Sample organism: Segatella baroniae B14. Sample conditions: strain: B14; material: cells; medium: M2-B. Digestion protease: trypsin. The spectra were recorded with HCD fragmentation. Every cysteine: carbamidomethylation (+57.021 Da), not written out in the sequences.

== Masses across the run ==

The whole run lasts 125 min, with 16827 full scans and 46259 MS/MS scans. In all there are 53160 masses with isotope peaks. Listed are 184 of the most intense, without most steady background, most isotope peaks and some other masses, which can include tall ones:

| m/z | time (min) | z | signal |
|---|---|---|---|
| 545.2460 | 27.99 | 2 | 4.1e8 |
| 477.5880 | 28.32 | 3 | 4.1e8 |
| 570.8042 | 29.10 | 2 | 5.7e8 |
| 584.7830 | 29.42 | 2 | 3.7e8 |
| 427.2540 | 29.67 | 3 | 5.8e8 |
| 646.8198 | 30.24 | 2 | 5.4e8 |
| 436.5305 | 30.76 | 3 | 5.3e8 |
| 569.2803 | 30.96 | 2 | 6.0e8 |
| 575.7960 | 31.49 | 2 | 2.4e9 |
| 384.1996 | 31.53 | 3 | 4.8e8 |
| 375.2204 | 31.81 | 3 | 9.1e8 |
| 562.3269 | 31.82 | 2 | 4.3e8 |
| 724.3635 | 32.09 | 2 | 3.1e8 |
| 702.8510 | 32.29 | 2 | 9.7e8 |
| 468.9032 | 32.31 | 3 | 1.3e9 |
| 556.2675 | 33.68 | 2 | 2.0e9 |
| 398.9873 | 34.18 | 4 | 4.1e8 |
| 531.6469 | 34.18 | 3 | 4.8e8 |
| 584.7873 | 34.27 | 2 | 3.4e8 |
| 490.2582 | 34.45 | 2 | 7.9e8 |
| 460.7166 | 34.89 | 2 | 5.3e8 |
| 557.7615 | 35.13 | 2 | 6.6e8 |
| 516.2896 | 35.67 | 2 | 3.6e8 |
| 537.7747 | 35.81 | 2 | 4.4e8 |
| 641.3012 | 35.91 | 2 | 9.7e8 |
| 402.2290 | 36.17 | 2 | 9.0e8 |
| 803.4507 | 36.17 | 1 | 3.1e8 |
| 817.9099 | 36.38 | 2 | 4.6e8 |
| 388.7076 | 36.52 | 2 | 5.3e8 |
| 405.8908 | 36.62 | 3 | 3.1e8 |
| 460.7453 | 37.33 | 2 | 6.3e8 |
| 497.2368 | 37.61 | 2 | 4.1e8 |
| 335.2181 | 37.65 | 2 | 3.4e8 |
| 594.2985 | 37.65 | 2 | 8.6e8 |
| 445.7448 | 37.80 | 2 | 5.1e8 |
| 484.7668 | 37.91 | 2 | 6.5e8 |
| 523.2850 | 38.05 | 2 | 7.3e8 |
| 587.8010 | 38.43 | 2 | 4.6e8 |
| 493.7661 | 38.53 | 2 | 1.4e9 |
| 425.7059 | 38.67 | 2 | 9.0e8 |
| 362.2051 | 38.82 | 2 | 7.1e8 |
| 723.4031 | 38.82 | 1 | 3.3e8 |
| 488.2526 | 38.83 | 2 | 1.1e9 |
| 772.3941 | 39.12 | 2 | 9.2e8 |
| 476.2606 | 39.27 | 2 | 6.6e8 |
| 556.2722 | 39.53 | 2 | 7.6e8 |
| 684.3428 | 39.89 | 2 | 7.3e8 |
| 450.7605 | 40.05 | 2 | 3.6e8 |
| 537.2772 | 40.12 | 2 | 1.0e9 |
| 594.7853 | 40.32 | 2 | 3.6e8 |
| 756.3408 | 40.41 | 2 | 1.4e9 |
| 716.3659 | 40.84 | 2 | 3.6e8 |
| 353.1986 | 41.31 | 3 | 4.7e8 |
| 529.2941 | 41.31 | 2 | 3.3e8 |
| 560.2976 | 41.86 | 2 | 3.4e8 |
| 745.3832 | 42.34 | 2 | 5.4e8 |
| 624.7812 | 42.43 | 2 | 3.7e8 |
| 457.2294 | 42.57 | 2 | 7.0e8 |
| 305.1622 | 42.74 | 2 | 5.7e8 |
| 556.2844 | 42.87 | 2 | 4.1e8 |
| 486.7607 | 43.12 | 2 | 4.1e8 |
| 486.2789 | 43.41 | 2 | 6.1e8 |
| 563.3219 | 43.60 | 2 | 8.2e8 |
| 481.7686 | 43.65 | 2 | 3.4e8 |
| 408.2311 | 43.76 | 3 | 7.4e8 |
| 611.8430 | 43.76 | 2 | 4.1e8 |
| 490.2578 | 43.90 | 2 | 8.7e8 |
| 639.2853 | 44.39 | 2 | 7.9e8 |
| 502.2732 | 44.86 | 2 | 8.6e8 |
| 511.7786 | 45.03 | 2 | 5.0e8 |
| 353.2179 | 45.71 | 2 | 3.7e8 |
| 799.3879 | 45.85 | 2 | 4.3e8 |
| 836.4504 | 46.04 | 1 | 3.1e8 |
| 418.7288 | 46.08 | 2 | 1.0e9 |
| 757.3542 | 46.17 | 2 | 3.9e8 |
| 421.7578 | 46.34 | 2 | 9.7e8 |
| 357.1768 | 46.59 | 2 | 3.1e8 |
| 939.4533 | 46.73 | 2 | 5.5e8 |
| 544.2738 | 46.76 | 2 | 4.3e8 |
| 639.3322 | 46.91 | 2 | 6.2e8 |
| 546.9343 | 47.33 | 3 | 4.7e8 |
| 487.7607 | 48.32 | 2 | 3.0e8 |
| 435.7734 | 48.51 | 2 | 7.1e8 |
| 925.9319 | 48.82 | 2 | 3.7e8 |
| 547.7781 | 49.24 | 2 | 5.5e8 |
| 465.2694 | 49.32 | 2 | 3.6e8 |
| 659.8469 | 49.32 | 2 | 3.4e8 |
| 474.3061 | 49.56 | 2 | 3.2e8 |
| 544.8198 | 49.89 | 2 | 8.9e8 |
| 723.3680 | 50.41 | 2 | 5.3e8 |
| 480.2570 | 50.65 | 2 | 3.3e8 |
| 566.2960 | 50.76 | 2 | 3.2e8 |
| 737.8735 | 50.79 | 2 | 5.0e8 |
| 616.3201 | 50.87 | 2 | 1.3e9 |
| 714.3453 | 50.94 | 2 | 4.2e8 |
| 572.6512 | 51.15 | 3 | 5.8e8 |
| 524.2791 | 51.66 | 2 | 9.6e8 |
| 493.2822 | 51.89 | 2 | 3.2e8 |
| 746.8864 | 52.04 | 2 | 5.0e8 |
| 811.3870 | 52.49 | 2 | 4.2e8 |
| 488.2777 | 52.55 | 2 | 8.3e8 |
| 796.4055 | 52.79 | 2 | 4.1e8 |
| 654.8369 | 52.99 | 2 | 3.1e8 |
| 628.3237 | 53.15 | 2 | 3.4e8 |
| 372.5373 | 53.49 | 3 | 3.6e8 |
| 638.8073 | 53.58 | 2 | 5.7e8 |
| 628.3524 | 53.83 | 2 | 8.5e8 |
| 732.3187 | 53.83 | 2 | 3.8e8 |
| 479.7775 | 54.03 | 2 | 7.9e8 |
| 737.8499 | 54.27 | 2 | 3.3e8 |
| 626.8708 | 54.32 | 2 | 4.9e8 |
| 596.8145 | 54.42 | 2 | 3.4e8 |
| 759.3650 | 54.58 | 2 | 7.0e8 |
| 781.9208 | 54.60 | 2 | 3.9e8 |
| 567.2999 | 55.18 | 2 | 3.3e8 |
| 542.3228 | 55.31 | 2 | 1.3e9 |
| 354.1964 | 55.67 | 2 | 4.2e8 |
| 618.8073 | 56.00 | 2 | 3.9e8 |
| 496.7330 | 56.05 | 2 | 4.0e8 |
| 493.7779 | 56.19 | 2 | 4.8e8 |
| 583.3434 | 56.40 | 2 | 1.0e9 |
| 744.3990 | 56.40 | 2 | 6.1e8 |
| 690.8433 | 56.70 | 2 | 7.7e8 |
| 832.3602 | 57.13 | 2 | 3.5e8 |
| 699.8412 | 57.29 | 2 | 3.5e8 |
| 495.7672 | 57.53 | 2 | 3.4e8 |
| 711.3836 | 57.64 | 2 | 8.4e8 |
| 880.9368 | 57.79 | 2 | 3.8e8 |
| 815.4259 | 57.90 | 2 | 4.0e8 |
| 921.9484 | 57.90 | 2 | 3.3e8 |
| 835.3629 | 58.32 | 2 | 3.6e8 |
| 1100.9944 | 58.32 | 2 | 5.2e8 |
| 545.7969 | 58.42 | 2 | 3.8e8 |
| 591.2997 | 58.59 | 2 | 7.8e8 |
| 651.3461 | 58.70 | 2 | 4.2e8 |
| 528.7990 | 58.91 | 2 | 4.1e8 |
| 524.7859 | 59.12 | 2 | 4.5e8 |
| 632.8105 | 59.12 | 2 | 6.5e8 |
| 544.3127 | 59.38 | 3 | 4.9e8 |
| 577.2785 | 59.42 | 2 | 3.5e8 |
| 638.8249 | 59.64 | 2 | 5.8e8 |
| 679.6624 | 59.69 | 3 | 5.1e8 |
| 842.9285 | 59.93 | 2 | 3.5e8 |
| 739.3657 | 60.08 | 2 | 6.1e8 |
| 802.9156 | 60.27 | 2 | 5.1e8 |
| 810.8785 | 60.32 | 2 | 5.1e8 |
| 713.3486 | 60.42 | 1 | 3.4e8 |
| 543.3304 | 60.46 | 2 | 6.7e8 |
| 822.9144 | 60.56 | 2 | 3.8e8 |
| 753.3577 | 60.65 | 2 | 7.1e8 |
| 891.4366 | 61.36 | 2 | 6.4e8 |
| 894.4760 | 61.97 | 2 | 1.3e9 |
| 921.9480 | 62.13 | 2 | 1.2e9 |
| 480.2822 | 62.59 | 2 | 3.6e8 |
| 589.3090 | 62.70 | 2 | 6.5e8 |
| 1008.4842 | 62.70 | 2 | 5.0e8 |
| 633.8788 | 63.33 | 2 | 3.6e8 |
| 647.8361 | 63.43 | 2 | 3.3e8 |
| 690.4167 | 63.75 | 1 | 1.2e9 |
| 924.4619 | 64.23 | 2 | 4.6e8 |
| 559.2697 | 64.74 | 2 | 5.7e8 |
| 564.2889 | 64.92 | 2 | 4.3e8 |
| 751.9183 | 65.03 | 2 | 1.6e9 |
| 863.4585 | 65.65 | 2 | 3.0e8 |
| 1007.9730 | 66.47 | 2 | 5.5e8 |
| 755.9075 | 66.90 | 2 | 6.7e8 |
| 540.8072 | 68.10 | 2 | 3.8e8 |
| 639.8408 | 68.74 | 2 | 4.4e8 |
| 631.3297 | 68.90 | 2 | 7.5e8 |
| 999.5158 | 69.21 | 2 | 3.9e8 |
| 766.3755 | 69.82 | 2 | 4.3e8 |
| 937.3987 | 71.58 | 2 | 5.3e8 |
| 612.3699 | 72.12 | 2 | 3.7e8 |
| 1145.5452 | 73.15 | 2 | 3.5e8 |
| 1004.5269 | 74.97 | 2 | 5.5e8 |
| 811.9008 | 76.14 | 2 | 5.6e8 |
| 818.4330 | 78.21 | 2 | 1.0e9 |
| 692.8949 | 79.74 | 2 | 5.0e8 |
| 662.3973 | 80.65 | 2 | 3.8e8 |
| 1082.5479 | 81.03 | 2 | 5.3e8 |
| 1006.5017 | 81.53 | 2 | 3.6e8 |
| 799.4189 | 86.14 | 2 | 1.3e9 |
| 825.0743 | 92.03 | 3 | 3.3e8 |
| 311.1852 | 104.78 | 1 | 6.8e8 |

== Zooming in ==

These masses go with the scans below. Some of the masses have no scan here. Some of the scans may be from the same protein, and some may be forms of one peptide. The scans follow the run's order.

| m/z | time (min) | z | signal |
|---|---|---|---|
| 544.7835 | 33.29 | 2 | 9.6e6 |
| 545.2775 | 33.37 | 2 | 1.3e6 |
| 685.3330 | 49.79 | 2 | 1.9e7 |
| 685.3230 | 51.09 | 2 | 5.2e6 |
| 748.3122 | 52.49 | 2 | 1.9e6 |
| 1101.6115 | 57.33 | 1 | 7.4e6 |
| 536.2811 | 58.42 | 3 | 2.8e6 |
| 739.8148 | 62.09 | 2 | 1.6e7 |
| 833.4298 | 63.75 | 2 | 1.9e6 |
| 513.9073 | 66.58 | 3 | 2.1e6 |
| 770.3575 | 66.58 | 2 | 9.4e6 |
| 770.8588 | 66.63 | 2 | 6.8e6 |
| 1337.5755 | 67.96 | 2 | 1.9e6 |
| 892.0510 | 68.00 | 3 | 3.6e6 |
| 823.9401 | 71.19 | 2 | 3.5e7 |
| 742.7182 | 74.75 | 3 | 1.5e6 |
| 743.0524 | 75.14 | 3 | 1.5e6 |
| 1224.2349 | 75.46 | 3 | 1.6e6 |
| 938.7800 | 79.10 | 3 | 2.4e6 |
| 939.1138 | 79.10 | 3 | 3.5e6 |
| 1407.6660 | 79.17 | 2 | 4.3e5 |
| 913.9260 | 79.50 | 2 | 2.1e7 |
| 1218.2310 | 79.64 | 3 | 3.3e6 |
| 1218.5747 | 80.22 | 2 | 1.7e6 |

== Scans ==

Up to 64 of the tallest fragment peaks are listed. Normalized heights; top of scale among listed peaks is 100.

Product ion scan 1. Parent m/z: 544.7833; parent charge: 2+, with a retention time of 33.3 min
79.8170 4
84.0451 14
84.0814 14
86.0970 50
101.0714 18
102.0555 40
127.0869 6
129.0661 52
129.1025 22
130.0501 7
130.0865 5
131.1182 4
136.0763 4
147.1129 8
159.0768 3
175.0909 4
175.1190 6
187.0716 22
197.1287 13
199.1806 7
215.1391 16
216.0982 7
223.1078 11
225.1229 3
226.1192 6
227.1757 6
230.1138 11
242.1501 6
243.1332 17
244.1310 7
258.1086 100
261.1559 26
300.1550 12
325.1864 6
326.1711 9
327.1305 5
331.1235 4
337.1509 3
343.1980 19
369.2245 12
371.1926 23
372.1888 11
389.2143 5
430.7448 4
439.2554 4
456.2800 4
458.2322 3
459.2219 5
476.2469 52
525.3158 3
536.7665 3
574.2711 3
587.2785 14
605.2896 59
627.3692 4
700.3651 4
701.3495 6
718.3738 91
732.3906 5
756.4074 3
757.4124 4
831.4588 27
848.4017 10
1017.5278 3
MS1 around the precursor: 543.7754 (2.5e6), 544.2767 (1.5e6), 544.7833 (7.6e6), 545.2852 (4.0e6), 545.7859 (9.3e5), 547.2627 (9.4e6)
Fragment ions:
mz,ion
84.0451,imm. E-H2O
84.0814,imm. K-NH3
86.0970,imm. L/I
101.0714,a2
102.0555,imm. E
129.0661,b2
129.1025,y1-H2O
130.0865,y1-NH3
147.1129,y1
159.0768,internal-GE-CO
187.0716,internal-GE
199.1806,internal-IL-CO
215.1391,internal-EI-CO
216.0982,internal-SQ
225.1229,internal-EI-H2O
227.1757,internal-IL
230.1138,a3
243.1332,internal-EI
244.1310,y2-NH3
258.1086,b3
261.1559,y2
300.1550,internal-GEI
343.1980,a4
371.1926,b4
372.1888,y3-NH3
389.2143,y3
458.2322,y4-H2O
459.2219,y4-NH3
476.2469,y4
587.2785,y5-H2O
605.2896,y5
701.3495,y6-NH3
718.3738,y6
831.4588,y7
1017.5278,y9
Best hit: AGEILESQNK
Probability: 0.99
Not ruled out: none

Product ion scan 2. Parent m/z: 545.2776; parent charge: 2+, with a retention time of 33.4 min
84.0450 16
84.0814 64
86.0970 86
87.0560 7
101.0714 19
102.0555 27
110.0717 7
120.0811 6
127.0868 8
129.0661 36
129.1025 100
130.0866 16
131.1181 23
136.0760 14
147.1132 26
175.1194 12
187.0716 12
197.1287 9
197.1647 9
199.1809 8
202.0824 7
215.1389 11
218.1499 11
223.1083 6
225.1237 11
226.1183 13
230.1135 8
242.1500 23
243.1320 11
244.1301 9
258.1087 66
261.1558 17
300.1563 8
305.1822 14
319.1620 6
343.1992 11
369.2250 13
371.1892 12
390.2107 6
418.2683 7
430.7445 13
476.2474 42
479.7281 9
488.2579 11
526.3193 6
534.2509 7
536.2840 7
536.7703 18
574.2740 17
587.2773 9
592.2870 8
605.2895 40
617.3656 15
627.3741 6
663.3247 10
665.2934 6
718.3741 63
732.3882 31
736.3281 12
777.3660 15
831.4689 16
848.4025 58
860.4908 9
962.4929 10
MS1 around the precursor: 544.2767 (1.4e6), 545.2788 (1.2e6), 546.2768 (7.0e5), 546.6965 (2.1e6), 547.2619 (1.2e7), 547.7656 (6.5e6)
Fragment ions:
mz,ion
84.0450,imm. E-H2O
84.0814,imm. K-NH3
86.0970,imm. L/I
87.0560,imm. N
101.0714,a2
102.0555,imm. E
129.0661,b2
129.1025,y1-H2O
130.0866,y1-NH3
147.1132,y1
230.1135,a3
244.1301,y2-NH3
258.1087,b3
261.1558,y2
300.1563,internal-GEI
343.1992,a4
371.1892,b4
476.2474,y4
587.2773,y5-H2O
605.2895,y5
718.3741,y6
Best hit: AGEILESQNK picked at isotope +1
Probability: 0.90
Not ruled out: none

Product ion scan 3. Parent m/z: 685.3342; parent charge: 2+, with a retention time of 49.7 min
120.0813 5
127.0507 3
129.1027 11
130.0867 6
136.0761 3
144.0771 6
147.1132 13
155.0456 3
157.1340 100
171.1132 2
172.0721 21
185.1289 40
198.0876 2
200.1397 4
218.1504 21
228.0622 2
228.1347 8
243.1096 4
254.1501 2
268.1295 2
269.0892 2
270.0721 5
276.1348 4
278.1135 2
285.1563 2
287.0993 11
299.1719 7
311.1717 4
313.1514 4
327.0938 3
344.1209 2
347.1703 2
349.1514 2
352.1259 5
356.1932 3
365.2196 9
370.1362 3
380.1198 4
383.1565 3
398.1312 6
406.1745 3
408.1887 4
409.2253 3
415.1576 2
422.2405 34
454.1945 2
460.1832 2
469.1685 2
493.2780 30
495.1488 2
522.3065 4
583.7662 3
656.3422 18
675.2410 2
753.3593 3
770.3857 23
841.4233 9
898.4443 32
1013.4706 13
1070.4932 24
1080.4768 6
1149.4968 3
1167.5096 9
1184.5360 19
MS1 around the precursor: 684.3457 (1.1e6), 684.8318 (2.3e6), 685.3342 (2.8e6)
Fragment ions:
mz,ion
120.0813,imm. F
129.1027,y1-H2O
130.0867,y1-NH3
136.0761,imm. Y
144.0771,internal-NG-CO
147.1132,y1
157.1340,a2
172.0721,internal-NG
185.1289,b2
200.1397,y2-H2O
218.1504,y2
228.1347,internal-LN
243.1096,internal-GAN
276.1348,internal-AGF
278.1135,internal-NY
285.1563,internal-LNG
287.0993,internal-NGD
299.1719,b3
344.1209,internal-NGDG
347.1703,internal-AGFA
349.1514,internal-ANY
356.1932,b4
365.2196,y3
406.1745,internal-GANY
422.2405,y4
454.1945,b5-NH3
493.2780,y5
583.7662,y12-H2O²⁺
656.3422,y6
753.3593,y7-NH3
770.3857,y7
841.4233,y8
898.4443,y9
1013.4706,y10
1070.4932,y11
1167.5096,y12-NH3
1184.5360,y12
Best hit: ALNGDGANYAGFAK picked at isotope +1
Probability: 0.99
Not ruled out: none

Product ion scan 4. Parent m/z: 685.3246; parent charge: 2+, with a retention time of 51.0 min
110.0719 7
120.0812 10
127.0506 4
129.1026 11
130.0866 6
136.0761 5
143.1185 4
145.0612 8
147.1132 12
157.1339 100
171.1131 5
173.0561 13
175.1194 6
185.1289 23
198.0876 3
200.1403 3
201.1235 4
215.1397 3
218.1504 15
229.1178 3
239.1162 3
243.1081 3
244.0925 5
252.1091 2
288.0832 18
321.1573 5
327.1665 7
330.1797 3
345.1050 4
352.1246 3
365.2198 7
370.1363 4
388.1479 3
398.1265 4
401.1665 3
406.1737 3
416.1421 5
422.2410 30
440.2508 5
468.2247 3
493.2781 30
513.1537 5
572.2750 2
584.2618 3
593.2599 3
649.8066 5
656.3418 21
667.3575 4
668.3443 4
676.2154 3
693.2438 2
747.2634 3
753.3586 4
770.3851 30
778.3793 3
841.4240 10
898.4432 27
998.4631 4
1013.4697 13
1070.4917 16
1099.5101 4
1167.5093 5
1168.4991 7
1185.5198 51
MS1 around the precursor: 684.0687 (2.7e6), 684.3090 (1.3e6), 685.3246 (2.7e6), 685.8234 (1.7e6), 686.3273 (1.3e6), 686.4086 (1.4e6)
Fragment ions:
mz,ion
120.0812,imm. F
129.1026,y1-H2O
130.0866,y1-NH3
136.0761,imm. Y
145.0612,internal-N[Deamidated]G-CO
147.1132,y1
157.1339,a2
173.0561,internal-N[Deamidated]G
185.1289,b2
200.1403,y2-H2O
201.1235,y2-NH3
218.1504,y2
229.1178,internal-LN[Deamidated]
243.1081,internal-GAN
244.0925,internal-DGA
288.0832,internal-N[Deamidated]GD
345.1050,internal-N[Deamidated]GDG
365.2198,y3
401.1665,internal-LN[Deamidated]GD
406.1737,internal-GANY
422.2410,y4
493.2781,y5
584.2618,y12-H2O²⁺
593.2599,y12²⁺
649.8066,y13²⁺
656.3418,y6
753.3586,y7-NH3
770.3851,y7
841.4240,y8
898.4432,y9
1013.4697,y10
1070.4917,y11
1167.5093,y12-H2O
1168.4991,y12-NH3
1185.5198,y12
Best hit: ALN[Deamidated]GDGANYAGFAK
Probability: 0.90
Not ruled out: none

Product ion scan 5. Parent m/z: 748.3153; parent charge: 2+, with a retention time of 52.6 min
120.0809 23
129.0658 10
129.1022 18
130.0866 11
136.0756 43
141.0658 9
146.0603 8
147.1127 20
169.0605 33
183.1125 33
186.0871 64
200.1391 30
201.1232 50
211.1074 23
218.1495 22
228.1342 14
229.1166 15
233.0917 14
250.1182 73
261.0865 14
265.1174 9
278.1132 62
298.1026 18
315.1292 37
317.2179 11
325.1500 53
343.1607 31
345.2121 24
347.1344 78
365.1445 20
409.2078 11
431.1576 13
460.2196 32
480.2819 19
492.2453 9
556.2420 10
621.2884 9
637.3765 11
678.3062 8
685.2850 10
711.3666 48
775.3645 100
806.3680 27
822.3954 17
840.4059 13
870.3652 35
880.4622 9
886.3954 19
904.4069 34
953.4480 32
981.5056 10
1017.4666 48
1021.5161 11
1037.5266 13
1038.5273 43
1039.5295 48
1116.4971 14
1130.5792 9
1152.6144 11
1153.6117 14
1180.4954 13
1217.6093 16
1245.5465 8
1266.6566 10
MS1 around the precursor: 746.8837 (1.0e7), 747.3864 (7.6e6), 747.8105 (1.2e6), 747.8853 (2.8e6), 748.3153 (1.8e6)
Fragment ions:
mz,ion
120.0809,imm. F
129.1022,y1-H2O
130.0866,y1-NH3
136.0756,imm. Y
147.1127,y1
169.0605,b2-NH3
186.0871,b2
298.1026,b3-NH3
315.1292,b3
409.2078,y3
492.2453,y4-CH4SO
556.2420,y4
621.2884,y5-CH4SO
685.2850,y5
806.3680,y7-CH4SO
870.3652,y7
1116.4971,y9-CH4SO
1180.4954,y9
1245.5465,y10-CH4SO
Best hit: GQEYFGQEM[Oxidation]FDK picked at isotope +1
Probability: 0.99
Not ruled out: none

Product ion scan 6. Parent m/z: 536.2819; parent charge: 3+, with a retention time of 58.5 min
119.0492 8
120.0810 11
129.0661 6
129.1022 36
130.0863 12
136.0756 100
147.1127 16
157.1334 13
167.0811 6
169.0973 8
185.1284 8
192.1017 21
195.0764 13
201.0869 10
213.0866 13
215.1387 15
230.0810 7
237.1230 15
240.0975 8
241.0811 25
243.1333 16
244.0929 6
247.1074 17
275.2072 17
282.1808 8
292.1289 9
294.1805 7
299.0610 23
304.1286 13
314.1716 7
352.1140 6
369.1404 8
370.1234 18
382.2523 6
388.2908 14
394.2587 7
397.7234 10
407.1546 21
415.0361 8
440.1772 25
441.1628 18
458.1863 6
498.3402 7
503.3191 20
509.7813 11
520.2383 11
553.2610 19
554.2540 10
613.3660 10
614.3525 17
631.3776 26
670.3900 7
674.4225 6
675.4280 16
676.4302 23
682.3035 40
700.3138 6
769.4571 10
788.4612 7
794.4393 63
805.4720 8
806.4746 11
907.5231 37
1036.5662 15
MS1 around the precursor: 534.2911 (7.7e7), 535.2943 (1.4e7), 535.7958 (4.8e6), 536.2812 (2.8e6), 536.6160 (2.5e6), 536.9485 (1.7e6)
Fragment ions:
mz,ion
129.1022,y1-H2O
130.0863,y1-NH3
136.0756,imm. Y
147.1127,y1
157.1334,internal-AL-CO
185.1284,internal-AL
201.0869,internal-EA
215.1387,internal-LE-CO
240.0975,b2-H2O
241.0811,b2-NH3
243.1333,internal-LE
244.0929,internal-QD
275.2072,y2
292.1289,internal-YQ
314.1716,internal-EAL
369.1404,b3-H2O
370.1234,b3-NH3
388.2908,y3
397.7234,y6²⁺
407.1546,internal-YQD
440.1772,b4-H2O
441.1628,b4-NH3
458.1863,b4
503.3191,y4
509.7813,y8-H2O²⁺
520.2383,internal-IYQD
553.2610,b5-H2O
613.3660,y5-H2O
614.3525,y5-NH3
631.3776,y5
682.3035,b6-H2O
700.3138,b6
794.4393,y6
907.5231,y7
1036.5662,y8
Best hit: QEEALEIYQDIKK
Probability: 0.99
Not ruled out: none

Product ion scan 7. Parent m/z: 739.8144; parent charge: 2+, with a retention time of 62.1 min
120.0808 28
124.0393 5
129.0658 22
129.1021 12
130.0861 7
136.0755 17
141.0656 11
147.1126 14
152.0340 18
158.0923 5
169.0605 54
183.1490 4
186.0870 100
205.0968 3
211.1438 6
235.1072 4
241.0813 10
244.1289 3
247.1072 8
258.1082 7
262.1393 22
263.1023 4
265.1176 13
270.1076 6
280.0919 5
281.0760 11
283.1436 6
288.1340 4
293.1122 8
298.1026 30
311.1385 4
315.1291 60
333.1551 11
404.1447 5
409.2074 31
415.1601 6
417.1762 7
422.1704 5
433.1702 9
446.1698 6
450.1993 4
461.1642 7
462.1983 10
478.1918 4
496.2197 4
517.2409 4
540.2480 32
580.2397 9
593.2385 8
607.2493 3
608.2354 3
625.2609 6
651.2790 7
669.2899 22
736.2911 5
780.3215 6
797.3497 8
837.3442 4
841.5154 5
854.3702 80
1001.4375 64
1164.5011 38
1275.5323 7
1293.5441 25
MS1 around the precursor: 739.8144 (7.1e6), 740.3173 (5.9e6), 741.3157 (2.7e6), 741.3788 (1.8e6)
Fragment ions:
mz,ion
120.0808,imm. F
129.1021,y1-H2O
130.0861,y1-NH3
136.0755,imm. Y
147.1126,y1
158.0923,a2
169.0605,b2-NH3
186.0870,b2
205.0968,internal-FG
235.1072,internal-FD-CO
244.1289,y2-H2O
258.1082,internal-QE
262.1393,y2
263.1023,internal-FD
265.1176,internal-EY-CO
283.1436,internal-YF-CO
293.1122,internal-EY
298.1026,b3-NH3
311.1385,internal-YF
315.1291,b3
333.1551,internal-FGQ
409.2074,y3
446.1698,internal-GQEM
450.1993,a4
461.1642,b4-NH3
462.1983,internal-FGQE
478.1918,b4
496.2197,internal-YFGQ
540.2480,y4
607.2493,b5-H2O
608.2354,b5-NH3
625.2609,b5
651.2790,y5-H2O
669.2899,y5
780.3215,y6-NH3
797.3497,y6
837.3442,y7-NH3
854.3702,y7
1001.4375,y8
1164.5011,y9
1275.5323,y10-H2O
1293.5441,y10
Best hit: GQEYFGQEMFDK
Probability: 0.99
Not ruled out: none

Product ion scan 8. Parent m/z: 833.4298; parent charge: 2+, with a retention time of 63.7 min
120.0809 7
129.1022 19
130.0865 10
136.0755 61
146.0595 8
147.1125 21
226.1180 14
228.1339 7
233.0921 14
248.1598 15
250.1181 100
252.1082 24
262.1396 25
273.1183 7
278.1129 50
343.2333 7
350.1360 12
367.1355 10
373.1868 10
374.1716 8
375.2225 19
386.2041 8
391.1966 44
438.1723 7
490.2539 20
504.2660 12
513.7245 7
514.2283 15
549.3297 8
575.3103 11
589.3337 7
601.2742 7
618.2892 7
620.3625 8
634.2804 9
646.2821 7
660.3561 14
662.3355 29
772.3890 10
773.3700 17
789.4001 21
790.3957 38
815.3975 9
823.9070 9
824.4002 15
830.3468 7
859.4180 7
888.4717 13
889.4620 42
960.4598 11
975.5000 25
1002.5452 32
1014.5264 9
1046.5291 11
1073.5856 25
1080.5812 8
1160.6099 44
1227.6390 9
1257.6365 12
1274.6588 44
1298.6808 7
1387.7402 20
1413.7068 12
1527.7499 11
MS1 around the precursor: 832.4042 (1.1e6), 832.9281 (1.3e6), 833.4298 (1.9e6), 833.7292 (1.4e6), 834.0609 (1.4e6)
Fragment ions:
mz,ion
129.1022,y1-H2O
130.0865,y1-NH3
136.0755,imm. Y
147.1125,y1
228.1339,internal-LN
250.1181,a2
262.1396,y2
273.1183,internal-NSA
278.1129,b2
373.1868,b3-H2O
374.1716,b3-NH3
375.2225,y3
386.2041,internal-LNSA
391.1966,b3
504.2660,y4
646.2821,b6-NH3
662.3355,y6
772.3890,y7-H2O
773.3700,y7-NH3
790.3957,y7
889.4620,y8
1002.5452,y9
1073.5856,y10
1160.6099,y11
1257.6365,y12-NH3
1274.6588,y12
1387.7402,y13
Best hit: NYLNSALVQSAEIDK picked at isotope +1
Probability: 0.99
Not ruled out: none

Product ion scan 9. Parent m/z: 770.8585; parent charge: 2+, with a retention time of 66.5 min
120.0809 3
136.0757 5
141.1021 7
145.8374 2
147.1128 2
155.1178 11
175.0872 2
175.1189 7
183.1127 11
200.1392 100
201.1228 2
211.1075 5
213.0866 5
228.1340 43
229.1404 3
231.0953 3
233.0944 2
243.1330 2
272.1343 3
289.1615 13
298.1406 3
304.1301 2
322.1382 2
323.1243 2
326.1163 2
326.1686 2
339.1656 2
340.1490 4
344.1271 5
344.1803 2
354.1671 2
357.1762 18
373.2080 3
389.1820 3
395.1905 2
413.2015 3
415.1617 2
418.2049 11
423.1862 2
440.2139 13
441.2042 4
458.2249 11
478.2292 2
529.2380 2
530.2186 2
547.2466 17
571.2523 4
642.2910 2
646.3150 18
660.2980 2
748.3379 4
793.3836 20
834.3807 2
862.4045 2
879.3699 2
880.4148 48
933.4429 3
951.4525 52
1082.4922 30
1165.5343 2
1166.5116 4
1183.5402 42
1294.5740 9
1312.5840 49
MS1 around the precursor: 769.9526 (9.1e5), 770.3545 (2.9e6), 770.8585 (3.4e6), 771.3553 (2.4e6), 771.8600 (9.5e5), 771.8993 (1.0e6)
Fragment ions:
mz,ion
120.0809,imm. F
175.1189,y1
200.1392,a2
211.1075,b2-NH3
213.0866,internal-ET-H2O
228.1340,b2
231.0953,internal-ET
233.0944,internal-TM
243.1330,internal-IE
272.1343,y2-NH3
289.1615,y2
304.1301,internal-TMA
326.1686,internal-IET-H2O
339.1656,b3-H2O
340.1490,b3-NH3
344.1803,internal-IET
357.1762,b3
418.2049,y3
440.2139,b4-H2O
458.2249,b4
529.2380,y4-H2O
530.2186,y4-NH3
547.2466,y4
571.2523,b5-H2O
642.2910,b6-H2O
646.3150,y5
660.2980,b6
793.3836,y6
862.4045,y7-H2O
880.4148,y7
933.4429,y8-H2O
951.4525,y8
1082.4922,y9
1165.5343,y10-H2O
1166.5116,y10-NH3
1183.5402,y10
1294.5740,y11-H2O
1312.5840,y11
Best hit: NIETMASFVEENR picked at isotope +1
Probability: 0.99
Not ruled out: none

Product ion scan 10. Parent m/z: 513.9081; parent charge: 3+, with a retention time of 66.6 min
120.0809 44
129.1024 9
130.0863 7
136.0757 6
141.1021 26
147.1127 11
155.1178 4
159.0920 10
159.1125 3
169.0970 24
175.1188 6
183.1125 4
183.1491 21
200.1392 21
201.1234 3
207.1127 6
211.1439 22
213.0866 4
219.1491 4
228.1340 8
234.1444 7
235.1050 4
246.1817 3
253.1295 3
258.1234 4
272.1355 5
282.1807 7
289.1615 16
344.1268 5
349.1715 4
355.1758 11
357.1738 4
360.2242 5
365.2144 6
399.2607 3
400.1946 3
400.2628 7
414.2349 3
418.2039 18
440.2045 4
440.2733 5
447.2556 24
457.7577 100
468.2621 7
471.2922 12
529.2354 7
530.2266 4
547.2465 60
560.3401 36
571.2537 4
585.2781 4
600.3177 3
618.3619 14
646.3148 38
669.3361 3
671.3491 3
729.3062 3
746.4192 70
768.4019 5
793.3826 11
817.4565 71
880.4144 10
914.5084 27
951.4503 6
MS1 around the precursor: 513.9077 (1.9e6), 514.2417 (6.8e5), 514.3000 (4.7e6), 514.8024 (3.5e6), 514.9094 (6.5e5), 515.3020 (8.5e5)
Fragment ions:
mz,ion
120.0809,imm. F
175.1188,y1
200.1392,a2
228.1340,b2
272.1355,y2-NH3
289.1615,y2
357.1738,b3
400.1946,y3-H2O
418.2039,y3
529.2354,y4-H2O
547.2465,y4
571.2537,b5-H2O
646.3148,y5
793.3826,y6
880.4144,y7
951.4503,y8
Best hit: NIETMASFVEENR
Probability: 0.99
Not ruled out: none
Further peaks fit a co-eluting peptide: LPAWLSNVK (2+), giving y1 147.1127, b2 211.1439, y2 246.1817, b3 282.1807, y3 360.2242, y4 447.2556, b4 468.2621, y5 560.3401, y6 746.4192, y7 817.4565, y8 914.5084

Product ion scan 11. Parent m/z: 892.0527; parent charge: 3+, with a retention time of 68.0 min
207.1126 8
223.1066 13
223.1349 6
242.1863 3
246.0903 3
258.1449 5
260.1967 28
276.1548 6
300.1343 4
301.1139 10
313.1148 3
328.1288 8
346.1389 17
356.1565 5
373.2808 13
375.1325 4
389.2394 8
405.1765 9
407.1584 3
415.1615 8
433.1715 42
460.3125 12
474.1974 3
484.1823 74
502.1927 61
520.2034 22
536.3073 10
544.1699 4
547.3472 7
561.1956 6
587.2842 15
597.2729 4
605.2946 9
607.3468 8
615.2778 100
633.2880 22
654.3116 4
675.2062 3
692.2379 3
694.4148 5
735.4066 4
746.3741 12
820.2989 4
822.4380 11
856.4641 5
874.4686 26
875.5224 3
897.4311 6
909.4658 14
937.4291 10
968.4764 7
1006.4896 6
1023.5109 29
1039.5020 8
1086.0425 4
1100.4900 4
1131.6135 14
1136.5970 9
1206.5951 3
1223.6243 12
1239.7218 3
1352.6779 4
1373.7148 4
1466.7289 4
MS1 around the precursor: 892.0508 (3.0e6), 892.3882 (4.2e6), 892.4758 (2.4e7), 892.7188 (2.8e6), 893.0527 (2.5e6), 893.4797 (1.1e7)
Fragment ions:
mz,ion
258.1449,y2-H2O
276.1548,y2
301.1139,b3
375.1325,internal-NME
389.2394,y3
536.3073,y4
544.1699,b5-NH3
561.1956,b5
607.3468,y5
675.2062,b6-NH3
692.2379,b6
735.4066,y6
820.2989,b8
822.4380,y7
909.4658,y8
1006.4896,y9-NH3
1023.5109,y9
1136.5970,y10
1206.5951,y11-NH3
1223.6243,y11
1352.6779,y12
1466.7289,y13
Best hit: ADNMEMGAQEMNESLNSSQAFIEK
Probability: 0.99
Not ruled out: none

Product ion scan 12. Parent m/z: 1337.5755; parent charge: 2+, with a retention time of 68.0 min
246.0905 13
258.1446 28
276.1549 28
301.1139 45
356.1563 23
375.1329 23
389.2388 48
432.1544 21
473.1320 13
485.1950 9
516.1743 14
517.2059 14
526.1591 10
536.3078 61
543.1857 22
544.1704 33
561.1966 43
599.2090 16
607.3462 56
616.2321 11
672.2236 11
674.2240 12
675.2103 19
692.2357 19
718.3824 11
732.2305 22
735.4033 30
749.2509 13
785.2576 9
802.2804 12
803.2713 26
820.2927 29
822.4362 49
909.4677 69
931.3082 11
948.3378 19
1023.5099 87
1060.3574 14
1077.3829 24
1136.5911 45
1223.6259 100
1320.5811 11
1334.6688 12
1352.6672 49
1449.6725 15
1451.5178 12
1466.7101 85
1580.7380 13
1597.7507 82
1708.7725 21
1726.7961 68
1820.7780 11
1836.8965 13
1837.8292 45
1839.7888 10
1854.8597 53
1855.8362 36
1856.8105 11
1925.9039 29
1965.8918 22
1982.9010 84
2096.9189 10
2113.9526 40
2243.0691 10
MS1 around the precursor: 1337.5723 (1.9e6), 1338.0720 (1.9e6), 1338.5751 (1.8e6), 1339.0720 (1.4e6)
Same neutral mass as scan 11, at another charge and at about the same time. Recurring here: that scan's y6, y7, y8, y9, y10, y11, y12 and y13.
Fragment ions:
mz,ion
246.0905,internal-NM
258.1446,y2-H2O
276.1549,y2
301.1139,b3
375.1329,internal-NME
389.2388,y3
432.1544,b4
536.3078,y4
543.1857,b5-H2O
544.1704,b5-NH3
561.1966,b5
607.3462,y5
674.2240,b6-H2O
675.2103,b6-NH3
692.2357,b6
718.3824,y6-NH3
732.2305,b7-NH3
735.4033,y6
749.2509,b7
802.2804,b8-H2O
803.2713,b8-NH3
820.2927,b8
822.4362,y7
909.4677,y8
1023.5099,y9
1136.5911,y10
1223.6259,y11
1334.6688,y12-H2O
1352.6672,y12
1449.6725,y13-NH3
1451.5178,b13
1466.7101,y13
1580.7380,y14-NH3
1597.7507,y14
1708.7725,y15-H2O
1726.7961,y15
1837.8292,y16-NH3
1854.8597,y16
1925.9039,y17
1965.8918,y18-NH3
1982.9010,y18
2096.9189,y19-NH3
2113.9526,y19
Best hit: ADNMEMGAQEMNESLNSSQAFIEK
Probability: 0.99
Not ruled out: none

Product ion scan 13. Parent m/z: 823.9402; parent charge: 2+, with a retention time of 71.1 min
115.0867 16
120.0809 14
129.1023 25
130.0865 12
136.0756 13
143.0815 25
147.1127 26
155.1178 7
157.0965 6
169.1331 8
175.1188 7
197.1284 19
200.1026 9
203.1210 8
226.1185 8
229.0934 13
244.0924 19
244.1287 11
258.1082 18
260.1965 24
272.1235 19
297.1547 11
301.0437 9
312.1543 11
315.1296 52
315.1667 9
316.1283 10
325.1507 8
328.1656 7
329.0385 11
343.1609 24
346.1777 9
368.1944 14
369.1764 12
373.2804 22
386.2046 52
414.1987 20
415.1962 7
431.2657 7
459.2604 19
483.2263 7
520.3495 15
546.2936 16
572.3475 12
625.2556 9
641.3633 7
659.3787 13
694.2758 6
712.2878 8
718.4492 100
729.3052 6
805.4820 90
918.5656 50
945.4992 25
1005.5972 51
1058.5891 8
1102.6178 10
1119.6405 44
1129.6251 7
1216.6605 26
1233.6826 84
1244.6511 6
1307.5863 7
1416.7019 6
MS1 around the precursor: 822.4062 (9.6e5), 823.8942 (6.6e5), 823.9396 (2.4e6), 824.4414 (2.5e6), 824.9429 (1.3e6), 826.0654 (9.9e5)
Fragment ions:
mz,ion
115.0867,a2
120.0809,imm. F
129.1023,y1-H2O
130.0865,y1-NH3
143.0815,b2
147.1127,y1
157.0965,internal-GV
229.0934,internal-NN
244.0924,internal-ADG
258.1082,b3
260.1965,y2
272.1235,internal-DGV
297.1547,internal-NSL-H2O
315.1296,b4
315.1667,internal-NSL
328.1656,internal-PTF-H2O
343.1609,internal-ADGV
346.1777,internal-PTF
373.2804,y3
386.2046,a5
414.1987,b5
415.1962,internal-VNNS
459.2604,internal-PTFL
520.3495,y4
572.3475,internal-PTFLL
625.2556,b7-NH3
712.2878,b8-NH3
718.4492,y6
805.4820,y7
918.5656,y8
1005.5972,y9
1102.6178,y10-NH3
1119.6405,y10
1216.6605,y11-NH3
1233.6826,y11
Best hit: AADGVNNSLSPTFLLK
Probability: 0.99
Not ruled out: none
Further peaks fit a co-eluting peptide: VMDGDAISVDQILDR (2+), giving y1 175.1188, y8 945.4992, y9 1058.5891, y10 1129.6251, y11 1244.6511, y13 1416.7019

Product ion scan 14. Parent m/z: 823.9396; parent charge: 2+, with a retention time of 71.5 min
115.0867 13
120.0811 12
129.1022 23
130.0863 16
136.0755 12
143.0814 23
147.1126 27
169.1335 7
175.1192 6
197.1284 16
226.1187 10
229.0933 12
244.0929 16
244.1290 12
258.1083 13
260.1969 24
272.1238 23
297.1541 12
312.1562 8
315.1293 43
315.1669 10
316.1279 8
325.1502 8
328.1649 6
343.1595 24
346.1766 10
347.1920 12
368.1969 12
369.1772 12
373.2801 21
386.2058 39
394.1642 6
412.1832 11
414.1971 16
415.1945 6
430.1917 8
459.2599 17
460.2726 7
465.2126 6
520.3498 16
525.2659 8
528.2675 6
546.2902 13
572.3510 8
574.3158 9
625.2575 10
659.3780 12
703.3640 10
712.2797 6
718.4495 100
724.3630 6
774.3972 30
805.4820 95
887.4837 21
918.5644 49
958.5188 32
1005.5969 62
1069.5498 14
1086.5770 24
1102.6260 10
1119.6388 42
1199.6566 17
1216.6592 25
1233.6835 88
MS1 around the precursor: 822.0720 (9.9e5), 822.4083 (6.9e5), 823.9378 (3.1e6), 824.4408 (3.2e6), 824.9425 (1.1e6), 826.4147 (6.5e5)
The same precursor as scan 13 and at about the same time. The peaks in common include scan 13's y3, y4, y6, y7, y8, y9, y10 and y11.
Fragment ions:
mz,ion
115.0867,a2
120.0811,imm. F
129.1022,y1-H2O
130.0863,y1-NH3
143.0814,b2
147.1126,y1
229.0933,internal-NN
244.0929,internal-ADG
258.1083,b3
260.1969,y2
272.1238,internal-DGV
297.1541,internal-NSL-H2O
315.1293,b4
315.1669,internal-NSL
328.1649,internal-PTF-H2O
343.1595,internal-ADGV
346.1766,internal-PTF
373.2801,y3
386.2058,a5
414.1971,b5
415.1945,internal-VNNS
459.2599,internal-PTFL
520.3498,y4
625.2575,b7-NH3
718.4495,y6
805.4820,y7
918.5644,y8
1005.5969,y9
1119.6388,y10
1216.6592,y11-NH3
1233.6835,y11
Best hit: AADGVNNSLSPTFLLK
Probability: 0.99
Not ruled out: none

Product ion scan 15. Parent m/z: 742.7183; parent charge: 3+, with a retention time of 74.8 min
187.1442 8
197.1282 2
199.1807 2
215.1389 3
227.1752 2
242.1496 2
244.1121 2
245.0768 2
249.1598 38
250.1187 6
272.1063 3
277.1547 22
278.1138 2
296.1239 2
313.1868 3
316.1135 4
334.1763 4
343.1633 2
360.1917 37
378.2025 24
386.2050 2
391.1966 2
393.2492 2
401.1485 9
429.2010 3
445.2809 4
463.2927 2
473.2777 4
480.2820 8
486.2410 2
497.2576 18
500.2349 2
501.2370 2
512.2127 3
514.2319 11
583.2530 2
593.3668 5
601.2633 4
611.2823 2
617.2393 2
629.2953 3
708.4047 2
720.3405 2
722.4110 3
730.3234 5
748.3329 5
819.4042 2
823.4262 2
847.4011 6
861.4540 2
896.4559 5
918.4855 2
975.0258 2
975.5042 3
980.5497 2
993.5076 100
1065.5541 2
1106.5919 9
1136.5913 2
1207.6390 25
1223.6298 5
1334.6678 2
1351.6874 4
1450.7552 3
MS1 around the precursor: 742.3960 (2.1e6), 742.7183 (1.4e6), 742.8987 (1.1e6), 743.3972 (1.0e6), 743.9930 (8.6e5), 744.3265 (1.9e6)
Fragment ions:
mz,ion
250.1187,a2
278.1138,b2
391.1966,b3
708.4047,y5
823.4262,y6
861.4540,y15²⁺
896.4559,b16-H2O²⁺
918.4855,y16²⁺
975.0258,y17²⁺
1065.5541,y8
1136.5913,y9
1223.6298,y10
1334.6678,y11-NH3
1351.6874,y11
1450.7552,y12
Best hit: NYLNSALVQSAEIDKYIER
Probability: 0.90
Not ruled out: none

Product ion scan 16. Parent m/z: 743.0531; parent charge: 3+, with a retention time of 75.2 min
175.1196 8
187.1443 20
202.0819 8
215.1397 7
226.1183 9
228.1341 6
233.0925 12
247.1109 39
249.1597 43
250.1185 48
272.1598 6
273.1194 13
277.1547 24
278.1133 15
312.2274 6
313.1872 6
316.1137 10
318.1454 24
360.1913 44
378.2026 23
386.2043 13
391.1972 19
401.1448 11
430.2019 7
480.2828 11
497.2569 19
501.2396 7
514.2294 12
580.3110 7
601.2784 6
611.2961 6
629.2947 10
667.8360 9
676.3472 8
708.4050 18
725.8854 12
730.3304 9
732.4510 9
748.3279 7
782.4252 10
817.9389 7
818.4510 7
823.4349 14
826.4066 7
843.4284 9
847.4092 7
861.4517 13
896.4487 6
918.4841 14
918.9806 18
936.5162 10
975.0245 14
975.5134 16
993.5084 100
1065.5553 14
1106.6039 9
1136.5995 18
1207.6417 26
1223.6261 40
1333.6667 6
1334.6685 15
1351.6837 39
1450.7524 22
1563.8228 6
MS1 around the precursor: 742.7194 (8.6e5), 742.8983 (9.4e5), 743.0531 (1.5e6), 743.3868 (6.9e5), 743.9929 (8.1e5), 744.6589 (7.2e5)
Fragment ions:
mz,ion
175.1196,y1
250.1185,a2
272.1598,internal-SAL
273.1194,internal-NSA
278.1133,b2
386.2043,internal-LNSA
391.1972,b3
580.3110,y4
667.8360,y11-NH3²⁺
676.3472,y11²⁺
708.4050,y5
725.8854,y12²⁺
782.4252,y13²⁺
817.9389,y14²⁺
823.4349,y6
861.4517,y15²⁺
896.4487,b16-H2O²⁺
918.4841,y16²⁺
918.9806,y16²⁺ isotope
936.5162,y7
975.0245,y17²⁺
1065.5553,y8
1136.5995,y9
1223.6261,y10
1333.6667,y11-H2O
1334.6685,y11-NH3
1351.6837,y11
1450.7524,y12
1563.8228,y13
Best hit: NYLNSALVQSAEIDKYIER picked at isotope +1
Probability: 0.98
Not ruled out: none

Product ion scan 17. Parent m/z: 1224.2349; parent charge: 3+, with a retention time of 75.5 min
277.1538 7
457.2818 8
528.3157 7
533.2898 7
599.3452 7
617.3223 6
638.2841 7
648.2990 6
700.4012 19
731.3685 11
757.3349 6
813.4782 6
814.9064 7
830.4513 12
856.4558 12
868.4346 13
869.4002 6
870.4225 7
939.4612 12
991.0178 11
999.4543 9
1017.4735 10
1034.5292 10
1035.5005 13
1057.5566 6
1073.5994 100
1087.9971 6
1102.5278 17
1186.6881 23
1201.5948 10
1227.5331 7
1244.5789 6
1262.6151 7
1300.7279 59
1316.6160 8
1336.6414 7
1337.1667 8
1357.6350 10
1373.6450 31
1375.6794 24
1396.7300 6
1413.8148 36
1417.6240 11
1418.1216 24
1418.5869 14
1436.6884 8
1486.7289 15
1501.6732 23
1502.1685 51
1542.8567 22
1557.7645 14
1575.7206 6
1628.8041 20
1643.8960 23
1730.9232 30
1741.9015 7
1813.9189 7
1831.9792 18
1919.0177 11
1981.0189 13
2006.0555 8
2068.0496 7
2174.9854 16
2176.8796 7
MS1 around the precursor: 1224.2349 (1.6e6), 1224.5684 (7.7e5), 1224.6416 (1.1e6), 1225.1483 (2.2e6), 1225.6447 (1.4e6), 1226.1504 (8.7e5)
Fragment ions:
mz,ion
277.1538,b2
617.3223,y5
731.3685,y6
814.9064,y15²⁺
868.4346,y7
939.4612,y8
991.0178,y19²⁺
1034.5292,y20²⁺
1102.5278,y9
1201.5948,y10
1316.6160,y11
1336.6414,y25²⁺
1373.6450,y12
1486.7289,y13
1557.7645,y14
1628.8041,y15
1741.9015,y16
1981.0189,y19
2068.0496,y20
Best hit: YLENYDAQDDQM[Oxidation]VSPAAIAALGDVYAHNNQLDK picked at isotope +2
Probability: 0.75
Not ruled out: YLENYDAQ[Deamidated]DDQM[Oxidation]VSPAAIAALGDVYAHNNQLDK picked at isotope +1 [0.15]
The 1 Da shift has two readings: isotope or deamidation.

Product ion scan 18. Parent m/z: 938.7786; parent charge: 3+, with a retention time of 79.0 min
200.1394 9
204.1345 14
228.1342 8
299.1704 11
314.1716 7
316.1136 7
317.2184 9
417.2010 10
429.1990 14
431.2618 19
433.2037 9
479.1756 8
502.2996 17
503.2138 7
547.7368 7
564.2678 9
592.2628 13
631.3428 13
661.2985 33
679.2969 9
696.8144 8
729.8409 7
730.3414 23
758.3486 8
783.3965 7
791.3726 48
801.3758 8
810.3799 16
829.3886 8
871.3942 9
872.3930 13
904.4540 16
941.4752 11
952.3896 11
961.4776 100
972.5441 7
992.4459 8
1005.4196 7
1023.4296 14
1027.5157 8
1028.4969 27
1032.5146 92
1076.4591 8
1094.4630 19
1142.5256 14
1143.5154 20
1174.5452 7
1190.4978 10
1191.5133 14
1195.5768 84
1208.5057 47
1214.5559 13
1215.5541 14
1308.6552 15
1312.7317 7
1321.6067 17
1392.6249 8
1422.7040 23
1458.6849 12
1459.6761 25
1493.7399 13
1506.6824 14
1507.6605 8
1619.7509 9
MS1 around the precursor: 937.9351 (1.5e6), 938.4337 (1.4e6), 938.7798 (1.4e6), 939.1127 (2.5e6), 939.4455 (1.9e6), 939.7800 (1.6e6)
Fragment ions:
mz,ion
200.1394,internal-NL-CO
204.1345,y2
228.1342,internal-NL
299.1704,internal-ANL
314.1716,b3
316.1136,internal-AED
317.2184,y3
429.1990,b4
431.2618,y4
479.1756,internal-AEDY
502.2996,y5
564.2678,a5
592.2628,b5
631.3428,y6
679.2969,b6
791.3726,y7
904.4540,y8
952.3896,b9
961.4776,y9
1005.4196,b10-H2O
1023.4296,b10
1032.5146,y10
1076.4591,b11-H2O
1094.4630,b11
1190.4978,b12-H2O
1195.5768,y11
1208.5057,b12
1308.6552,y12
1392.6249,b14
1422.7040,y13
1493.7399,y14
1506.6824,b15
1619.7509,b16
Best hit: IAEDYSGTDAANLANLYAGLCEANLGK
Probability: 0.99
Not ruled out: none

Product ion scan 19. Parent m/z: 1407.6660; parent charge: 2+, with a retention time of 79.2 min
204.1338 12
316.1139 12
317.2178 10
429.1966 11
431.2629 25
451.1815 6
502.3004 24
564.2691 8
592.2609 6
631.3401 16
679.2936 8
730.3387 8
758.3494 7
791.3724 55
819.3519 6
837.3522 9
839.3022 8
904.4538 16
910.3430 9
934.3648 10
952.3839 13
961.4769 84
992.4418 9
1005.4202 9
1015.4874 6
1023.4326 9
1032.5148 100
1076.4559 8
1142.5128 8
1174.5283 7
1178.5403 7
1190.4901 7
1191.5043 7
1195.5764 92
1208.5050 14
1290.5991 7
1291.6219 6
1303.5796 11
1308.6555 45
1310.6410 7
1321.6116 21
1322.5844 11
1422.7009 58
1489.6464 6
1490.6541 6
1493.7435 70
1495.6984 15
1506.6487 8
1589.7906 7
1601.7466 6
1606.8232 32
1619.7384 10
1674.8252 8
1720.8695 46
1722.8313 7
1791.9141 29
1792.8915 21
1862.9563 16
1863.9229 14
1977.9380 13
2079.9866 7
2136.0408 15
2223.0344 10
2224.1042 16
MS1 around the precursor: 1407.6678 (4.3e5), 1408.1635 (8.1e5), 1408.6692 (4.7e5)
The same neutral mass as scan 18, at another charge and at about the same time. Recurring here: that scan's y7, y8, y9, y10, y11, y12, y13 and y14.
Fragment ions:
mz,ion
204.1338,y2
316.1139,internal-AED
317.2178,y3
429.1966,b4
431.2629,y4
502.3004,y5
564.2691,a5
592.2609,b5
631.3401,y6
679.2936,b6
791.3724,y7
819.3519,b8-H2O
837.3522,b8
904.4538,y8
934.3648,b9-H2O
952.3839,b9
961.4769,y9
1005.4202,b10-H2O
1015.4874,y10-NH3
1023.4326,b10
1032.5148,y10
1076.4559,b11-H2O
1178.5403,y11-NH3
1190.4901,b12-H2O
1195.5764,y11
1208.5050,b12
1291.6219,y12-NH3
1303.5796,b13-H2O
1308.6555,y12
1422.7009,y13
1489.6464,b15-NH3
1490.6541,b15-NH3 isotope
1493.7435,y14
1506.6487,b15
1589.7906,y15-NH3
1601.7466,b16-H2O
1606.8232,y15
1619.7384,b16
1720.8695,y16
1791.9141,y17
1862.9563,y18
2136.0408,y21
Best hit: IAEDYSGTDAANLANLYAGLCEANLGK
Probability: 0.99
Not ruled out: none

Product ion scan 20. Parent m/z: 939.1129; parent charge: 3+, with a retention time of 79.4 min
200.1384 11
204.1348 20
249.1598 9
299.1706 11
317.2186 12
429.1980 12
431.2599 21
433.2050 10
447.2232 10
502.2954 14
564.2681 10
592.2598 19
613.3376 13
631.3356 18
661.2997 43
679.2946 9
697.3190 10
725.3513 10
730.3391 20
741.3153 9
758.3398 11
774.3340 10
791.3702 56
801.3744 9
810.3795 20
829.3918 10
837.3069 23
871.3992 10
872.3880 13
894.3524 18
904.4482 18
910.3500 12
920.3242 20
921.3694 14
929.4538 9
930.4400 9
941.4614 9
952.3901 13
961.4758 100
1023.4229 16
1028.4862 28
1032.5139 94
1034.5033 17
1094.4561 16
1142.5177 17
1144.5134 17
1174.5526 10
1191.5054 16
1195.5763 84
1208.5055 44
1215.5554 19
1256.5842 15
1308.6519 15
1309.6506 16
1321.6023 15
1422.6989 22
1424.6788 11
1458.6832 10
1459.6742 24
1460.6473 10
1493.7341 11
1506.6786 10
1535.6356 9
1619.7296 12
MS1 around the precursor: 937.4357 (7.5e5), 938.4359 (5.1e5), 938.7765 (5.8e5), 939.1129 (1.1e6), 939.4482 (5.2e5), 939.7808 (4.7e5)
Fragment ions:
mz,ion
204.1348,y2
299.1706,internal-ANL
317.2186,y3
429.1980,b4
431.2599,y4
502.2954,y5
564.2681,a5
592.2598,b5
613.3376,y6-H2O
631.3356,y6
679.2946,b6
774.3340,y7-NH3
791.3702,y7
904.4482,y8
952.3901,b9
961.4758,y9
1023.4229,b10
1032.5139,y10
1094.4561,b11
1195.5763,y11
1208.5055,b12
1308.6519,y12
1309.6506,y12 isotope
1321.6023,b13
1422.6989,y13
1493.7341,y14
1506.6786,b15
1619.7296,b16
Best hit: IAEDYSGTDAANLANLYAGLCEANLGK picked at isotope +1
Probability: 0.99
Not ruled out: none

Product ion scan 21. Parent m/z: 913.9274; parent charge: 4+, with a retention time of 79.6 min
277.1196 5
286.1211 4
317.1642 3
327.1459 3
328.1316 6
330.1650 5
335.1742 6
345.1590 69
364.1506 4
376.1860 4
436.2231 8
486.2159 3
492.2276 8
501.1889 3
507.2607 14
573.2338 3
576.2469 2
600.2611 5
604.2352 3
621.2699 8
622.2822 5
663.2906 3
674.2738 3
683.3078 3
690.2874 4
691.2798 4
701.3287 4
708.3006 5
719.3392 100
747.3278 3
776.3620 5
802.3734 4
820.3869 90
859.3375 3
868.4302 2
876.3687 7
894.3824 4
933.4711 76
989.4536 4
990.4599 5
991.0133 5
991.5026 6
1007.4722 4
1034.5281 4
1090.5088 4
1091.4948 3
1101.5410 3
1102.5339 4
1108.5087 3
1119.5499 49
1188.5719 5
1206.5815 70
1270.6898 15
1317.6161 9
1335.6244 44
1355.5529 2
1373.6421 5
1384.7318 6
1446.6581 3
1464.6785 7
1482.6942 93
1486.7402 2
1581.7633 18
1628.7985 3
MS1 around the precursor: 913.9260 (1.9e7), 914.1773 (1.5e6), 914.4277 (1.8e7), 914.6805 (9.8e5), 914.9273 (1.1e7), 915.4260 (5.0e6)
Fragment ions:
mz,ion
683.3078,b5
868.4302,y7
933.4711,y18-H2O²⁺
991.0133,y19²⁺
1034.5281,y20²⁺
1102.5339,y9
1355.5529,b11
1373.6421,y12
1486.7402,y13
1628.7985,y15
Best hit: YLENYDAQDDQMVSPAAIAALGDVYAHNNQLDK
Probability: 0.90
Not ruled out: none
Further peaks fit a co-eluting peptide: NMVFESWLTPDATGMK (2+), giving y3 335.1742, b3 345.1590, y4 436.2231, b4 492.2276, y5 507.2607, b5 621.2699, b6 708.3006, y7 719.3392, y8 820.3869, b7 894.3824, b8 1007.4722, y10 1119.5499, y11 1206.5815, y12 1335.6244, y13 1482.6942, y14 1581.7633

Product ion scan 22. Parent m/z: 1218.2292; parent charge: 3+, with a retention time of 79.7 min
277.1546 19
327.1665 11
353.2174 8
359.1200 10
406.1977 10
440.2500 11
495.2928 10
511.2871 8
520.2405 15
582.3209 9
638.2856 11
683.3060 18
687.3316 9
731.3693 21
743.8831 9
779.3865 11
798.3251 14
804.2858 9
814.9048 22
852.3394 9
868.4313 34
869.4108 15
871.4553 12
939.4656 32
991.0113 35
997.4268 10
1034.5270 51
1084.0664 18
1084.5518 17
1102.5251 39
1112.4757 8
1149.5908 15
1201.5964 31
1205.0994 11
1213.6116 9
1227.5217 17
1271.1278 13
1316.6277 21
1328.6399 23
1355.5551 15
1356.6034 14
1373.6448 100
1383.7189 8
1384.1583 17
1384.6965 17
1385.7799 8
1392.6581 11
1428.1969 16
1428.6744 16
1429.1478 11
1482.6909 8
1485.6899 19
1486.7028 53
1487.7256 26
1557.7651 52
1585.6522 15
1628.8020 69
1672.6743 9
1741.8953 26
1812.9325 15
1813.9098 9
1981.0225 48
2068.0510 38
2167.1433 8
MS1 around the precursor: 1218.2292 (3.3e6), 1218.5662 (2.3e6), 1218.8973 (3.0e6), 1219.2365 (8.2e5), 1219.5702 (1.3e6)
The same neutral mass as scan 21, at another charge and at about the same time. Shared peaks include that scan's b5, b11, y7, y9, y12, y15, y19²⁺ and y20²⁺.
Fragment ions:
mz,ion
277.1546,b2
327.1665,internal-SPAA
353.2174,internal-PAAI
359.1200,internal-QDD
406.1977,b3
495.2928,internal-PAAIAA
520.2405,b4
683.3060,b5
687.3316,y12²⁺
731.3693,y6
779.3865,y14²⁺
798.3251,b6
814.9048,y15²⁺
852.3394,b7-NH3
868.4313,y7
871.4553,y16²⁺
939.4656,y8
991.0113,y19²⁺
997.4268,b8
1034.5270,y20²⁺
1084.0664,y21²⁺
1102.5251,y9
1149.5908,y22²⁺
1201.5964,y10
1205.0994,y23-NH3²⁺
1213.6116,y23²⁺
1271.1278,y24²⁺
1316.6277,y11
1328.6399,y25²⁺
1355.5551,b11
1356.6034,y12-NH3
1373.6448,y12
1384.1583,y26-NH3²⁺
1392.6581,y26²⁺
1428.1969,y27²⁺
1485.6899,y28²⁺
1557.7651,y14
1585.6522,b13
1628.8020,y15
1672.6743,b14
1741.8953,y16
1812.9325,y17
1981.0225,y19
2068.0510,y20
2167.1433,y21
Best hit: YLENYDAQDDQMVSPAAIAALGDVYAHNNQLDK
Probability: 0.99
Not ruled out: none

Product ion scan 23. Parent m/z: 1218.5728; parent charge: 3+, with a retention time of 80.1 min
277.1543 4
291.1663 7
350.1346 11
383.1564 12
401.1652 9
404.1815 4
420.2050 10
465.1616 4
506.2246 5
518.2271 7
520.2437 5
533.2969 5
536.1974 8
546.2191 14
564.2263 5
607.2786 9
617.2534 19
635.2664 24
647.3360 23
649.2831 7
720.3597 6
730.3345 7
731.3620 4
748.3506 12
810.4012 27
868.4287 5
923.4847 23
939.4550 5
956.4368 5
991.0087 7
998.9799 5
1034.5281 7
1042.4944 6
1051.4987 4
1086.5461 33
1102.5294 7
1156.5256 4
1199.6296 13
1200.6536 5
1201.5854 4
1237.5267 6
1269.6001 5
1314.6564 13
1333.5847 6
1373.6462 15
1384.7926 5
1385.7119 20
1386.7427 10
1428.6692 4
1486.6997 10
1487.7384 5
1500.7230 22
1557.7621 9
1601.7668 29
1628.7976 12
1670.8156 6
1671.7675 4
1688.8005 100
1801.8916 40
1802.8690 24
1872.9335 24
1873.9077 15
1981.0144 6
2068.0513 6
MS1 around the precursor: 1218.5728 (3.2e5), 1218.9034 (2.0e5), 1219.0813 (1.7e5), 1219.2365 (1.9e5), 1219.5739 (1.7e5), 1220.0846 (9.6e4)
Fragment ions:
mz,ion
277.1543,b2
350.1346,internal-YDA
520.2437,b4
731.3620,y6
868.4287,y7
939.4550,y8
991.0087,y19²⁺
1034.5281,y20²⁺
1102.5294,y9
1201.5854,y10
1373.6462,y12
1557.7621,y14
1628.7976,y15
1981.0144,y19
2068.0513,y20
Best hit: YLENYDAQDDQMVSPAAIAALGDVYAHNNQLDK picked at isotope +1
Probability: 0.80
Not ruled out: none

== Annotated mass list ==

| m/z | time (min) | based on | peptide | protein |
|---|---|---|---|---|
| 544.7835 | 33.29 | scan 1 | AGEILESQNK | Putative tetratricopeptide repeat domain protein (D8DTB3) |
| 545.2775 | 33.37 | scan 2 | AGEILESQNK picked at isotope +1 | Putative tetratricopeptide repeat domain protein (D8DTB3) |
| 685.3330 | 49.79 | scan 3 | ALNGDGANYAGFAK picked at isotope +1 | Putative tetratricopeptide repeat domain protein (D8DTB3) |
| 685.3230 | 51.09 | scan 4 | ALN[Deamidated]GDGANYAGFAK | Putative tetratricopeptide repeat domain protein (D8DTB3) |
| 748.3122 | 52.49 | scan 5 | GQEYFGQEM[Oxidation]FDK picked at isotope +1 | Putative tetratricopeptide repeat domain protein (D8DTB3) |
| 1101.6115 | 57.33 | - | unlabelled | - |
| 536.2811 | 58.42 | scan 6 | QEEALEIYQDIKK | Putative tetratricopeptide repeat domain protein (D8DTB3) |
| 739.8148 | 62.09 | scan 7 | GQEYFGQEMFDK | Putative tetratricopeptide repeat domain protein (D8DTB3) |
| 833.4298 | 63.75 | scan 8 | NYLNSALVQSAEIDK picked at isotope +1 | Putative tetratricopeptide repeat domain protein (D8DTB3) |
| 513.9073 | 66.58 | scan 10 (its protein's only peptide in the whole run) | NIETMASFVEENR | Acyl-carrier protein (D8DVV5) (rests on one peptide) |
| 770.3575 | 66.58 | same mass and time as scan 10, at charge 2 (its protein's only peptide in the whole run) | NIETMASFVEENR | Acyl-carrier protein (D8DVV5) (rests on one peptide) |
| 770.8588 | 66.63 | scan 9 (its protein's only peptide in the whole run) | NIETMASFVEENR picked at isotope +1 | Acyl-carrier protein (D8DVV5) (rests on one peptide) |
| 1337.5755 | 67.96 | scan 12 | ADNMEMGAQEMNESLNSSQAFIEK | Putative tetratricopeptide repeat domain protein (D8DTB3) |
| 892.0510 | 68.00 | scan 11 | ADNMEMGAQEMNESLNSSQAFIEK | Putative tetratricopeptide repeat domain protein (D8DTB3) |
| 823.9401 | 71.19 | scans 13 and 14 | AADGVNNSLSPTFLLK | Putative tetratricopeptide repeat domain protein (D8DTB3) |
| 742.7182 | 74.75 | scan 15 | NYLNSALVQSAEIDKYIER | Putative tetratricopeptide repeat domain protein (D8DTB3) |
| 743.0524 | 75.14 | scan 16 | NYLNSALVQSAEIDKYIER picked at isotope +1 | Putative tetratricopeptide repeat domain protein (D8DTB3) |
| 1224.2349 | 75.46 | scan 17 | YLENYDAQDDQM[Oxidation]VSPAAIAALGDVYAHNNQLDK picked at isotope +2 (uncertain) | Putative tetratricopeptide repeat domain protein (D8DTB3) |
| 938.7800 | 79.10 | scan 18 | IAEDYSGTDAANLANLYAGLCEANLGK | Putative tetratricopeptide repeat domain protein (D8DTB3) |
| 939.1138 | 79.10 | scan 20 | IAEDYSGTDAANLANLYAGLCEANLGK picked at isotope +1 | Putative tetratricopeptide repeat domain protein (D8DTB3) |
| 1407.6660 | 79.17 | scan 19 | IAEDYSGTDAANLANLYAGLCEANLGK | Putative tetratricopeptide repeat domain protein (D8DTB3) |
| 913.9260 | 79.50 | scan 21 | YLENYDAQDDQMVSPAAIAALGDVYAHNNQLDK | Putative tetratricopeptide repeat domain protein (D8DTB3) |
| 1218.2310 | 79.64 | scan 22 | YLENYDAQDDQMVSPAAIAALGDVYAHNNQLDK | Putative tetratricopeptide repeat domain protein (D8DTB3) |
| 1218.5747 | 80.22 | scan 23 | YLENYDAQDDQMVSPAAIAALGDVYAHNNQLDK picked at isotope +1 (uncertain) | Putative tetratricopeptide repeat domain protein (D8DTB3), if the peptide is right |

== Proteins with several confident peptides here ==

- Scans 1, 2, 3, 4, 5, 6, 7, 8, 11, 12, 13, 14, 15, 16, 17, 18, 19, 20, 21 and 22: 10 peptides of Putative tetratricopeptide repeat domain protein (PBR_2866, D8DTB3, Segatella baroniae). These scans cover residues 2-25, 66-118, 125-157 and 173-230 of its 233 residues. Scan 23 may belong here too.